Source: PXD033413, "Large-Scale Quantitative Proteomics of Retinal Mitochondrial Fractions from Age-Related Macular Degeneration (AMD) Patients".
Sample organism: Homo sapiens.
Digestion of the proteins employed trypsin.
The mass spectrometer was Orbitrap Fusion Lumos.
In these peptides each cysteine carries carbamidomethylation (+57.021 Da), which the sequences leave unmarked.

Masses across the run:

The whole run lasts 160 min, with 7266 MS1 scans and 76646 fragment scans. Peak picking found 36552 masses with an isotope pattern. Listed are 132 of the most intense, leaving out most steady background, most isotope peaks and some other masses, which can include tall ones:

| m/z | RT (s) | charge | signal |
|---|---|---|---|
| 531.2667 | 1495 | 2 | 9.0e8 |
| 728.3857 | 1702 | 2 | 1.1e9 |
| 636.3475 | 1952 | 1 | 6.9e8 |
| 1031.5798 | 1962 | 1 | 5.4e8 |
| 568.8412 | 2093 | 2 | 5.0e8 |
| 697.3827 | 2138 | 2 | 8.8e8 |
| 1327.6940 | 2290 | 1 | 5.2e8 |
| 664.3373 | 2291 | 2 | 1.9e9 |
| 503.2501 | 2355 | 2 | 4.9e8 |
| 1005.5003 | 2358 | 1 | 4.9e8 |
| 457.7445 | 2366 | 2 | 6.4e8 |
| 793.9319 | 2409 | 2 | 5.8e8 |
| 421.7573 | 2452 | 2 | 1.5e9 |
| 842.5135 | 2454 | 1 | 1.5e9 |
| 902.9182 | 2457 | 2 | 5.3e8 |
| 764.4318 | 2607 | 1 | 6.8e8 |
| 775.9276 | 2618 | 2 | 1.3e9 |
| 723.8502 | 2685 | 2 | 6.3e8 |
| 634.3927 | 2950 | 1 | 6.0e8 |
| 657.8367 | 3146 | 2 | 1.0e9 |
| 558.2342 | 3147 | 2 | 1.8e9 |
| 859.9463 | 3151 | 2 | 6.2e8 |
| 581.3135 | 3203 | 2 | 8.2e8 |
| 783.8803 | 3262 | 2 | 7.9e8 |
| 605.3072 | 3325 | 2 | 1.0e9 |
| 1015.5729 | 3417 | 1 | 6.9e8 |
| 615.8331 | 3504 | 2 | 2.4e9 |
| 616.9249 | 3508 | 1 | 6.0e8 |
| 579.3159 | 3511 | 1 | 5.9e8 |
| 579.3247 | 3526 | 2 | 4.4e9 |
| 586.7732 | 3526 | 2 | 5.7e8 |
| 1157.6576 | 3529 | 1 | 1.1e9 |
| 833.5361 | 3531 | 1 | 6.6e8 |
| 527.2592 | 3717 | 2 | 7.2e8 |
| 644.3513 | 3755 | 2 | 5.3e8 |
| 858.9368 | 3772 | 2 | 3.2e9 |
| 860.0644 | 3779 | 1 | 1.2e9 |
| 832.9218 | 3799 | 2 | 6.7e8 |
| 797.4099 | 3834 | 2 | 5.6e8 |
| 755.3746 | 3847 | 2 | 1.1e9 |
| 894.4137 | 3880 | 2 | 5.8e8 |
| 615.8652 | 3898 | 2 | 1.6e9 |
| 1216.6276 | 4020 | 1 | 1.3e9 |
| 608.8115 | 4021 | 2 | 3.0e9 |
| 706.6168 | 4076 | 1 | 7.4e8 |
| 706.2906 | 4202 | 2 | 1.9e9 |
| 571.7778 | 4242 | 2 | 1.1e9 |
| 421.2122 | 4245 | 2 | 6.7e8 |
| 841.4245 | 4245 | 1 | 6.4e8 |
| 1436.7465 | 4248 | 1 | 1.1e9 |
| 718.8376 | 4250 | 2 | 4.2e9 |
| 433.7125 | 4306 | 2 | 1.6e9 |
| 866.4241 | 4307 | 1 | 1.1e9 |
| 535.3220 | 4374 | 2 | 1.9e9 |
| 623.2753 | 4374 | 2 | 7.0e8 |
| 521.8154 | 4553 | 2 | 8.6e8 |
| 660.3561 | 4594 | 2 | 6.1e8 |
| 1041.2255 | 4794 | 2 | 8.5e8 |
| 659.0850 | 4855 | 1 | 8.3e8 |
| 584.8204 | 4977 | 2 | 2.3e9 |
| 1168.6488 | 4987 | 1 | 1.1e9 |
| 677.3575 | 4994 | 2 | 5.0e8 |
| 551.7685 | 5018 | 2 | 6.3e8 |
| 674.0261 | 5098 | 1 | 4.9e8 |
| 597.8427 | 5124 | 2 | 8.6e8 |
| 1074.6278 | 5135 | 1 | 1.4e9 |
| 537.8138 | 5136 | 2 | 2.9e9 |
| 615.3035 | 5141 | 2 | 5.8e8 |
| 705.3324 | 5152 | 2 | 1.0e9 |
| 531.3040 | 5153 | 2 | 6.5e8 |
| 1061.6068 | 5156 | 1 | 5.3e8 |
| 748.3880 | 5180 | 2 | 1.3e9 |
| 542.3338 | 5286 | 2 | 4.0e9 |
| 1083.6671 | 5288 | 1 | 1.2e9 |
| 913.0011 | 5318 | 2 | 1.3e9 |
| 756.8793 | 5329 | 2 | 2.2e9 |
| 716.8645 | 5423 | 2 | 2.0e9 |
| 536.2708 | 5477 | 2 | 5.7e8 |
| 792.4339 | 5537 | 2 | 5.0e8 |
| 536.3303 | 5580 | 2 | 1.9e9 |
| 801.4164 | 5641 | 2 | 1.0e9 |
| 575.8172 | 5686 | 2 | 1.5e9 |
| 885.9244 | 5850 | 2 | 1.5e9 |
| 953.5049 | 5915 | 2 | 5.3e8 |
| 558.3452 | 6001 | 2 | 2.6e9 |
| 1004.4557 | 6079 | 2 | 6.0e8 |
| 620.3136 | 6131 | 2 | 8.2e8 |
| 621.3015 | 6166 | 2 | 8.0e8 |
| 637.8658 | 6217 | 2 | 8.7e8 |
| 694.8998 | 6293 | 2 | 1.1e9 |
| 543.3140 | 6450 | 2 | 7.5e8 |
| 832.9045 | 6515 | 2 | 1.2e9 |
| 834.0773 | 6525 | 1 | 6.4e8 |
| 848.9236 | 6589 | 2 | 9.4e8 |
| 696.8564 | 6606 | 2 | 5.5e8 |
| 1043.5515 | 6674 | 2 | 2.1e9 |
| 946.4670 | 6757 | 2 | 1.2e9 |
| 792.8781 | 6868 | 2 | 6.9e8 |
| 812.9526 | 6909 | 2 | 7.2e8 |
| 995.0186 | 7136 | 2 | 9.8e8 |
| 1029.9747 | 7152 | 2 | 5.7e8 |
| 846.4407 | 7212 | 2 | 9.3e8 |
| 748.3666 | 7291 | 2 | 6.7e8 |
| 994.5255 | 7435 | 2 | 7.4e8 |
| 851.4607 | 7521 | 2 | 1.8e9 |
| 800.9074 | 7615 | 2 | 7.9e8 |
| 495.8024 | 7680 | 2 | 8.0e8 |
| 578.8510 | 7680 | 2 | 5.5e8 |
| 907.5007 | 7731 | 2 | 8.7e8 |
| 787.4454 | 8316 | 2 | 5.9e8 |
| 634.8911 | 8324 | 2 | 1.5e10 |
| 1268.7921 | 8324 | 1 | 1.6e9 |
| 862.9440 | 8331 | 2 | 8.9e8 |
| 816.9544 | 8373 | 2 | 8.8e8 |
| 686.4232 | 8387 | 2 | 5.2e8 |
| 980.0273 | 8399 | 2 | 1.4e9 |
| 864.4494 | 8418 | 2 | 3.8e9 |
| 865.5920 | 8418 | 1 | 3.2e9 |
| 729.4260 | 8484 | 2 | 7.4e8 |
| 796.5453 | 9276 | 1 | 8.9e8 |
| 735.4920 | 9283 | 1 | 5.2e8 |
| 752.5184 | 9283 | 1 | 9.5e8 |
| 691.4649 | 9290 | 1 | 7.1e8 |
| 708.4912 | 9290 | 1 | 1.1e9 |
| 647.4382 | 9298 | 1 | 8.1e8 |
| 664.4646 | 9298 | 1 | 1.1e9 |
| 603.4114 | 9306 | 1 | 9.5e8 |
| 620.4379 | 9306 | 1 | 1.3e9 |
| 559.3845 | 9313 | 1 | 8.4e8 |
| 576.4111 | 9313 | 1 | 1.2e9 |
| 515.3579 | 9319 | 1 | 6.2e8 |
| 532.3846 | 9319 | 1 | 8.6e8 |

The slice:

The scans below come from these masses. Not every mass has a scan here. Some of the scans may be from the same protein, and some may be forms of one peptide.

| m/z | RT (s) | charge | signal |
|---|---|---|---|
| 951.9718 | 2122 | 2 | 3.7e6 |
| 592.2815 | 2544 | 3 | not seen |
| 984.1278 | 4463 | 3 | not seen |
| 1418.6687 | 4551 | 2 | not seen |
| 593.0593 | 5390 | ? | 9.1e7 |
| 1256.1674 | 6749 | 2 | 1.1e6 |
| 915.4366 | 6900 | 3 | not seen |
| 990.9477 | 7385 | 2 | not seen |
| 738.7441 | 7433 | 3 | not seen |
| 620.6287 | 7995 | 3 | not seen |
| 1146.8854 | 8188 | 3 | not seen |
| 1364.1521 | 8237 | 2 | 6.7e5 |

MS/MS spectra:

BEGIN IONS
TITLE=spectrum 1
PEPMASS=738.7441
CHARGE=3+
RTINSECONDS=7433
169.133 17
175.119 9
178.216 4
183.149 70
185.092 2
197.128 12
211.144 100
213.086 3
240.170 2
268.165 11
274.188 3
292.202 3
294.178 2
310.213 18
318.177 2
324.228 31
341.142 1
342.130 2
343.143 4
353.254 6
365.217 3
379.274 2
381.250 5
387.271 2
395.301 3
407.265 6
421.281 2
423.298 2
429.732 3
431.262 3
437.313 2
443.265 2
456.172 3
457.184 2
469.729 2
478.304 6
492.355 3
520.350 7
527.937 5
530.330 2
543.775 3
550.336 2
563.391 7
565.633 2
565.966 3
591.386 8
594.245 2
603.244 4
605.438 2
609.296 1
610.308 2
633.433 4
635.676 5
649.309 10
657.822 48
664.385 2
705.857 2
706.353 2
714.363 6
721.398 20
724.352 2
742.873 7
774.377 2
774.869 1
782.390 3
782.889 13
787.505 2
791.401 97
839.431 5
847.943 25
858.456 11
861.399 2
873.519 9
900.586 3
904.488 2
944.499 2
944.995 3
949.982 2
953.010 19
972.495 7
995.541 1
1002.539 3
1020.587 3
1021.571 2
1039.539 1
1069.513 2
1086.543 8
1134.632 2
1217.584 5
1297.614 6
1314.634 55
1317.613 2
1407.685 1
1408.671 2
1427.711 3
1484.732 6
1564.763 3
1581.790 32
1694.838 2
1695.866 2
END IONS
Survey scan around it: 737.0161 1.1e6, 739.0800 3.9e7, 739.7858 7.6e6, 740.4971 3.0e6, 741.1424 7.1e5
What it could be:
1) IPVPILPGLPMNNHGNYIVR (almost certain)
Peak assignments: 211.14 is b2, 791.40 is y14^2, 183.15 is a2, 1314.63 is y11, 657.82 is y11^2, 1581.79 is y14, 324.23 is int(PIL), 847.94 is y15^2, 721.40 is y6, 953.01 is y17^2, 310.21 is b3, 169.13 is int(PV-28), 782.89 is y14-17^2, 197.13 is int(PV), 268.17 is int(LPG), 858.46 is y7, 649.31 is y11-17^2, 175.12 is y1, 591.39 is int(PILPGL), 1086.54 is y9, 972.50 is y8, 742.87 is y13^2, 520.35 is b5, 1297.61 is y11-17, 1484.73 is y13, 407.27 is b4, 478.30 is int(PILPG), 714.36 is y12^2, 1217.58 is y10, 381.25 is int(ILPG), 635.68 is y17^3, 839.43 is y15-17^2, 343.14 is int(PMN), 633.43 is b6, 492.36 is a5, 429.73 is y7^2, 543.78 is y9^2, 945.00 is y17-17^2 13C, 274.19 is y2, 1002.54 is y18^2, 900.59 is b9, 1564.76 is y14-17, 365.22 is int(PGLP), 1427.71 is y12, 292.20 is b3-18, 387.27 is y3, 457.18 is int(PMNN), 423.30 is int(VPIL), 944.50 is y17-17^2, 550.34 is y4, 787.51 is b8, 594.25 is int(PMNNH), 605.44 is a6, 421.28 is int(PILP), 904.49 is y16^2, 1069.51 is y9-17, 609.30 is y10^2
Probably co-isolated: DPENFPFVVLGNK (2+, m/z 738.38): 213.09 is b2, 318.18 is y3, 342.13 is b3, 431.26 is y4, 456.17 is b4, 530.33 is y5, 603.24 is b5, 873.52 is y8, 1020.59 is y9, 1134.63 is y10

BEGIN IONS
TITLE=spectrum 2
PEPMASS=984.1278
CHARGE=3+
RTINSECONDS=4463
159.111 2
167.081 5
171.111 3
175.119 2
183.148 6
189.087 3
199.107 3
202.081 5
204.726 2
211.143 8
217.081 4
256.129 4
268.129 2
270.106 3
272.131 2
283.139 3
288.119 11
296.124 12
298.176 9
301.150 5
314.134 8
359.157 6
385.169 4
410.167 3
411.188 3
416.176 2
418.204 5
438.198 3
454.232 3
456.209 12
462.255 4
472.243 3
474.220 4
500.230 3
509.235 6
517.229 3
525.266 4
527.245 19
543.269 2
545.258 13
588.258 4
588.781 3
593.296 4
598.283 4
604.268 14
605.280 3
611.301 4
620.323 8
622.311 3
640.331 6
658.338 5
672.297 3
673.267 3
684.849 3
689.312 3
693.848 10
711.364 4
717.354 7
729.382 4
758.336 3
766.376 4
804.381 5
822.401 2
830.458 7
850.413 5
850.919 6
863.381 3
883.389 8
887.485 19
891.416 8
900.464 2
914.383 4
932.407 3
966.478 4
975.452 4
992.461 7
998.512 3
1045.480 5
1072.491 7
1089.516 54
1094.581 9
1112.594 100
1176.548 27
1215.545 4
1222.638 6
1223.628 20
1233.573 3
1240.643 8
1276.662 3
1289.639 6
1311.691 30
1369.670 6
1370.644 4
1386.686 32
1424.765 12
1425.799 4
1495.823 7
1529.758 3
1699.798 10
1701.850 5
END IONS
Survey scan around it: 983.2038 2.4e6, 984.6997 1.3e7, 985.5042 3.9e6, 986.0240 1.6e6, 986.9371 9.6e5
What it could be:
1) NSVDTATSSSLSTPSEPLSPTSSLGEERN (almost certain)
Peak assignments: 1089.52 is y10, 1386.69 is y13, 1176.55 is y11, 604.27 is y5, 545.26 is y10^2, 296.12 is int(PSE-18), 288.12 is int(DTA), 1699.80 is y16, 693.85 is y13^2, 298.18 is int(PLS), 891.42 is y8, 314.13 is int(PSE), 1072.49 is y10-17, 992.46 is y9, 717.35 is y6, 850.92 is y16^2 13C, 1369.67 is y13-17, 1289.64 is y12, 418.20 is y3, 202.08 is b2, 301.15 is b3, 850.41 is y16^2, 804.38 is y7, 1045.48 is b11-18, 588.26 is b6, 611.30 is int(PSEPLS), 975.45 is y9-17, 932.41 is b10-18, 517.23 is b5, 411.19 is int(PSEP), 863.38 is b9, 270.11 is int(DTA-18), 684.85 is y13-18^2, 283.14 is b3-18, 689.31 is b7, 1233.57 is b13-18, 758.34 is b8-18, 588.78 is y11^2, 416.18 is b4, 272.13 is y2-17
Probably co-isolated: SVSEAALAQPQGPLGTDSLK (2+, m/z 985.01): 462.26 is y4, 474.22 is b5, 620.32 is y6, 658.34 is b7, 729.38 is b8, 830.46 is y8, 887.49 is y9, 1112.59 is y11, 1311.69 is y13, 1424.77 is y14

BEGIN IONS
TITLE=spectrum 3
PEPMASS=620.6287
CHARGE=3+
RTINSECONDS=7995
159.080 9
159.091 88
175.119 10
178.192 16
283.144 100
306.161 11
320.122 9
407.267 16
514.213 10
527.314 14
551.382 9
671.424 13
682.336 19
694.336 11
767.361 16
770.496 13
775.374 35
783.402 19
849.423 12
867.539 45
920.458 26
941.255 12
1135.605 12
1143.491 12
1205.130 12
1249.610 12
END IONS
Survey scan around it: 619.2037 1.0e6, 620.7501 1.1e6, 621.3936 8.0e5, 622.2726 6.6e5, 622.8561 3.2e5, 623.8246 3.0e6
What it could be:
1) YFWNDTIHNFDFLK (highly likely)
Peak assignments: 283.14 is a2, 159.09 is immonium W, 775.37 is y12^2, 920.46 is y7, 682.34 is y11^2, 783.40 is y6, 407.27 is y3, 1249.61 is y10

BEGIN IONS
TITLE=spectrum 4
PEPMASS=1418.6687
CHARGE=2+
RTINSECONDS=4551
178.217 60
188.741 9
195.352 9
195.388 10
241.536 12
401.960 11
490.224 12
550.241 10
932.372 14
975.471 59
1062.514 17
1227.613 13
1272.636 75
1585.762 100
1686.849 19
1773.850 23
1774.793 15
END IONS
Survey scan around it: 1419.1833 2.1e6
Compared with scan 2, the neutral mass is about 114.04 Da lighter. Moved by the same mass: scan 2's y5 to 490.22 (y4 here), y10 to 975.47 (y9 here), y11 to 1062.51 (y10 here), y13 to 1272.64 (y12 here), y16 to 1585.76 (y15 here).
What it could be:
1) NSVDTATSSSLSTPSEPLSPTSSLGEER (highly likely)
Peak assignments: 1585.76 is y15, 1272.64 is y12, 975.47 is y9, 1773.85 is y17, 1062.51 is y10, 490.22 is y4

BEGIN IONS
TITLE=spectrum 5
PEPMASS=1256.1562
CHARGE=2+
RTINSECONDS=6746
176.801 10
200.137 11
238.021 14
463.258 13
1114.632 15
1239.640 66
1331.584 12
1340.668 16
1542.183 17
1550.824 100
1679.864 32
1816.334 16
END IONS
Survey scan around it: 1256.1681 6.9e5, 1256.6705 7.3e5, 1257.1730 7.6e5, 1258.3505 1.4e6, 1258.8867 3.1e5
What it could be:
1) FLETELVEPLTPSGTAPNQAQLR (about even)
Peak assignments: 1550.82 is y15, 1239.64 is y12, 1679.86 is y16, 1340.67 is y13

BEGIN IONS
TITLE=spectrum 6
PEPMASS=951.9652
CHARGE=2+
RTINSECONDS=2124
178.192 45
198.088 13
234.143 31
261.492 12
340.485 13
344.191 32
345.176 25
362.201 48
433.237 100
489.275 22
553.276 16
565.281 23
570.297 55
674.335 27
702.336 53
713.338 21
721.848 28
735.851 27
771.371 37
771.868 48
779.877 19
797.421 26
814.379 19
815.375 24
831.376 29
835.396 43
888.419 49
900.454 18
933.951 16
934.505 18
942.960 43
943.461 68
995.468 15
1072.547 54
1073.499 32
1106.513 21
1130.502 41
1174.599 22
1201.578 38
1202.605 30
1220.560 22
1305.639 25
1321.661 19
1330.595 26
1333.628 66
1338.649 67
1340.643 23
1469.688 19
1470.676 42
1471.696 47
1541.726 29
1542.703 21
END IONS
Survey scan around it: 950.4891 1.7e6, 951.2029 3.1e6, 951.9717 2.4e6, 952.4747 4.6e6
What it could be:
1) KFSAMHEFQNLHAQSK (almost certain)
Peak assignments: 433.24 is y4, 943.46 is prec-17^2, 1338.65 is y11, 1333.63 is b11, 570.30 is y5, 1072.55 is y9, 702.34 is b6, 771.87 is b13^2 13C, 362.20 is y3, 942.96 is prec-18^2, 835.40 is b14^2, 1470.68 is b12, 1201.58 is y10, 771.37 is b13^2, 344.19 is y3-18, 234.14 is y2, 1541.73 is b13, 831.38 is b7, 735.85 is b12^2, 797.42 is y7, 345.18 is y3-17, 1305.64 is a11, 565.28 is b5, 1106.51 is b9, 1469.69 is y12, 814.38 is y14^2, 553.28 is y5-17

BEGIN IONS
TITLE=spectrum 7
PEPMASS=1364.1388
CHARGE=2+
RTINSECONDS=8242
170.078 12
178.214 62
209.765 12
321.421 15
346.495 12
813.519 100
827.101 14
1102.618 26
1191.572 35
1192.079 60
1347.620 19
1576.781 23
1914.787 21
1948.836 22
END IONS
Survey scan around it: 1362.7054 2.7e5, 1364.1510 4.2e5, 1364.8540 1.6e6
What it could be:
1) (pyro)-QSFPPVCTHNMLDDSSDPILTTIR (about even)
Peak assignments: 813.52 is y7, 1192.08 is y21^2 13C, 1191.57 is y21^2, 1102.62 is y10, 1576.78 is y14, 1914.79 is b17

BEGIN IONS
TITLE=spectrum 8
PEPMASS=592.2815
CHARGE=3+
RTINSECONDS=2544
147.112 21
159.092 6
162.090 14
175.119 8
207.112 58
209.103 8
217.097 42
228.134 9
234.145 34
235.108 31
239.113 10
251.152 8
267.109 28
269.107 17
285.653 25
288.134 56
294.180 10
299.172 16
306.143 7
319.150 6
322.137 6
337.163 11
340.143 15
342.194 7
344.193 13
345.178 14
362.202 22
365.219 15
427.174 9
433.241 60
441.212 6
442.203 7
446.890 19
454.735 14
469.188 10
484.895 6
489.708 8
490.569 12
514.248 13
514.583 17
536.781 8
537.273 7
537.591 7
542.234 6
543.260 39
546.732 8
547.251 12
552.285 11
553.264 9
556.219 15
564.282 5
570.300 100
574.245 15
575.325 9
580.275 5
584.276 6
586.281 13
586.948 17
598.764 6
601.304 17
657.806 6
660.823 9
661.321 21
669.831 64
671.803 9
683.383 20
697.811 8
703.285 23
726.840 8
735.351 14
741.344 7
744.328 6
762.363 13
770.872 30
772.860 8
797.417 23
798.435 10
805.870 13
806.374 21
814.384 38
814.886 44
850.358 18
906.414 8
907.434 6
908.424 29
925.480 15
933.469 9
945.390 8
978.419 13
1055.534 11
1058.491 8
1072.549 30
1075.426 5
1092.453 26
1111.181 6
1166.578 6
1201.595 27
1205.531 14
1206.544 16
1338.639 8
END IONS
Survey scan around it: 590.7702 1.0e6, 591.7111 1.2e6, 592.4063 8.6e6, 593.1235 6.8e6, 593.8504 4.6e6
Relative to scan 6, the neutral mass is about 128.09 Da lighter. The peaks in common include scan 6's y3, y4, y5, y7, y9, y10, y11 and y14^2. Moved by the same mass, divided by the ion's charge: that scan's b6 to 574.25 (b5 here), b7 to 703.29 (b6 here), b9 to 978.42 (b8 here), b11 to 1205.53 (b10 here), b12^2 to 671.80 (b11^2 here).
What it could be:
1) FSAMHEFQNLHAQSK (almost certain)
Peak assignments: 570.30 is y5, 669.83 is y11^2, 433.24 is y4, 207.11 is a2, 288.13 is b3-18, 814.89 is y14^2 13C, 217.10 is b2-18, 543.26 is y14^3, 814.38 is y14^2, 234.15 is y2, 235.11 is b2, 1072.55 is y9, 770.87 is y13^2, 267.11 is int(HE), 1201.60 is y10, 1092.45 is b9, 285.65 is y5^2, 703.29 is b6, 797.42 is y7, 362.20 is y3, 806.37 is b14-18^2 13C, 661.32 is y11-17^2, 147.11 is y1, 683.38 is y6, 850.36 is b7, 514.58 is y13^3 13C, 601.30 is y10^2, 269.11 is int(MH), 1206.54 is b10 13C, 925.48 is y8, 574.25 is b5, 340.14 is int(AMH), 735.35 is y12^2, 1205.53 is b10, 454.74 is y8-17^2, 345.18 is y3-17, 762.36 is y13-17^2, 344.19 is y3-18, 805.87 is b14-18^2, 514.25 is y13^3, 586.28 is prec-18^3, 978.42 is b8, 490.57 is y12^3, 337.16 is int(HAQ), 552.29 is y5-18, 1055.53 is y9-17, 469.19 is int(AMHE), 239.11 is int(HE-28), 660.82 is y11-18^2, 228.13 is int(NL), 427.17 is int(SAMH), 671.80 is b11^2, 553.26 is y5-17, 251.15 is int(LH), 726.84 is y12-17^2, 489.71 is b8^2, 536.78 is y9^2, 1338.64 is y11, 546.73 is b9^2, 209.10 is int(HA), 342.19 is y6^2, 306.14 is b3, 542.23 is int(HEFQ), 1075.43 is b9-17

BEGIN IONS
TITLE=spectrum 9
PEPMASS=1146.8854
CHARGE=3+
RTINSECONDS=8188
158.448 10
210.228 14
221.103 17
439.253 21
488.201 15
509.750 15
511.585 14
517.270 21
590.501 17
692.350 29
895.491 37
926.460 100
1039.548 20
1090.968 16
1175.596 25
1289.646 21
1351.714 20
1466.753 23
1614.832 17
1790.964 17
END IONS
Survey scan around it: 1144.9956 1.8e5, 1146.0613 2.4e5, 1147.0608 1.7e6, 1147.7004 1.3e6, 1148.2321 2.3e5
What it could be:
1) MEDGSLDITQSIEDDPLLDAQLLPHHSLQAH (about even)
Peak assignments: 926.46 is y8, 895.49 is y16^2, 692.35 is y6, 1466.75 is y13, 439.25 is int(DPLL), 1289.65 is y23^2, 1039.55 is y9, 1351.71 is y12

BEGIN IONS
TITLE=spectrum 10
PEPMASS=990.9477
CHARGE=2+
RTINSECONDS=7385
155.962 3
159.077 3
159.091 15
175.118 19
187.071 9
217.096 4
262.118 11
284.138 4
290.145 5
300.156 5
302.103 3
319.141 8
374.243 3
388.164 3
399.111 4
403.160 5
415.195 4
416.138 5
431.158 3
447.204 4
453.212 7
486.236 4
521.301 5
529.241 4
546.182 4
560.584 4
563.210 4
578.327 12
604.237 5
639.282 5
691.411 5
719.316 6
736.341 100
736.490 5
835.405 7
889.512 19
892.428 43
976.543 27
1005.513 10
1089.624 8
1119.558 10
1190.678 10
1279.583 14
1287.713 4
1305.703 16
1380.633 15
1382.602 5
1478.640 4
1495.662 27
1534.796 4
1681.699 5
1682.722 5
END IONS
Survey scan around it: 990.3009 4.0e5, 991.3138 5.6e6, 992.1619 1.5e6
What it could be:
1) GELWDTCNIGVPWYDR (almost certain)
Peak assignments: 736.34 is y5, 892.43 is y7, 1495.66 is y12, 175.12 is y1, 1380.63 is y11, 159.09 is immonium W, 1279.58 is y10, 1119.56 is y9, 1005.51 is y8, 187.07 is b2, 453.21 is y3, 835.41 is y6, 719.32 is y5-17, 403.16 is int(WDT), 300.16 is b3, 290.15 is y2, 639.28 is y4, 1478.64 is y12-17, 415.20 is int(LWD), 486.24 is b4, 284.14 is int(PW), 447.20 is int(PWY), 388.16 is int(CNI), 159.08 is a2
Probably co-isolated: FNGEDIDTISPTLGFNIK (2+, m/z 991.00): 262.12 is b2, 319.14 is b3, 563.21 is b5, 578.33 is y5, 691.41 is y6, 889.51 is y8, 976.54 is y9, 1089.62 is y10, 1190.68 is y11, 1305.70 is y12

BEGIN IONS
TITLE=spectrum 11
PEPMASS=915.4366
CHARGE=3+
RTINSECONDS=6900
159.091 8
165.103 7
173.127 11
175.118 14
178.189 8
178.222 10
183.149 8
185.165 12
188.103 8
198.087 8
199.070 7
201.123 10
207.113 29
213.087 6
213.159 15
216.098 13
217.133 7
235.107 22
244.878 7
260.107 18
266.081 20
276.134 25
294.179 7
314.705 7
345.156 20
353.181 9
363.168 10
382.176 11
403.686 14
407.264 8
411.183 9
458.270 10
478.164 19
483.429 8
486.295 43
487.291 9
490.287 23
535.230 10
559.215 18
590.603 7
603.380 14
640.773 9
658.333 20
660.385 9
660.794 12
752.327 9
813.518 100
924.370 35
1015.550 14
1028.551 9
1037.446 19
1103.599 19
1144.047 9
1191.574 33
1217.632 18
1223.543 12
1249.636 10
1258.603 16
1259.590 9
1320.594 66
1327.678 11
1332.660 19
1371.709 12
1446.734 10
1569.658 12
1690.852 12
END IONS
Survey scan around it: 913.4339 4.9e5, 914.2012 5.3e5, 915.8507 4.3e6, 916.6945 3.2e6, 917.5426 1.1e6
What it could be:
1) QSFPPVCTHNMLDDSSDPILTTIR (highly likely)
Peak assignments: 813.52 is y7, 1191.57 is y21^2, 345.16 is b3-18, 1037.45 is b9-17, 1332.66 is y12, 1217.63 is y11, 175.12 is y1, 603.38 is y5, 216.10 is b2, 1690.85 is y15, 363.17 is b3, 188.10 is a2, 198.09 is b2-18, 407.26 is y7^2, 294.18 is int(PPV), 199.07 is b2-17

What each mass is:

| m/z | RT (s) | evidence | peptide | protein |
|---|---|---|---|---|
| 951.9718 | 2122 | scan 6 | KFSAMHEFQNLHAQSK | GYS1 |
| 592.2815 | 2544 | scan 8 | FSAMHEFQNLHAQSK | GYS1 |
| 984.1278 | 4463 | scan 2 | NSVDTATSSSLSTPSEPLSPTSSLGEERN | GYS1 |
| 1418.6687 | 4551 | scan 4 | NSVDTATSSSLSTPSEPLSPTSSLGEER | GYS1 |
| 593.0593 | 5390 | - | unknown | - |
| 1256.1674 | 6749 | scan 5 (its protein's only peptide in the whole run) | FLETELVEPLTPSGTAPNQAQLR (uncertain) | ERBB4, if the peptide is right (rests on one peptide) |
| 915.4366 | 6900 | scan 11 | QSFPPVCTHNMLDDSSDPILTTIR | GYS1 |
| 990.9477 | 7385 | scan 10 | GELWDTCNIGVPWYDR | GYS1 |
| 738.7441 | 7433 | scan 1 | IPVPILPGLPMNNHGNYIVR | ETFDH |
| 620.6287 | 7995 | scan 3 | YFWNDTIHNFDFLK | ATP13A3 |
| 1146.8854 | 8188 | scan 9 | MEDGSLDITQSIEDDPLLDAQLLPHHSLQAH (uncertain) | TMEM192, if the peptide is right |
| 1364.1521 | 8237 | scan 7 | (pyro)-QSFPPVCTHNMLDDSSDPILTTIR (uncertain) | GYS1, if the peptide is right |

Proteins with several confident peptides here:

- Scans 2, 4, 6, 8, 10 and 11: 6 peptides of Glycogen [starch] synthase, muscle (GYS1, P13807). These scans cover residues 131-146, 286-301, 438-461 and 709-737 of its 737 residues. Scan 7 may belong here too.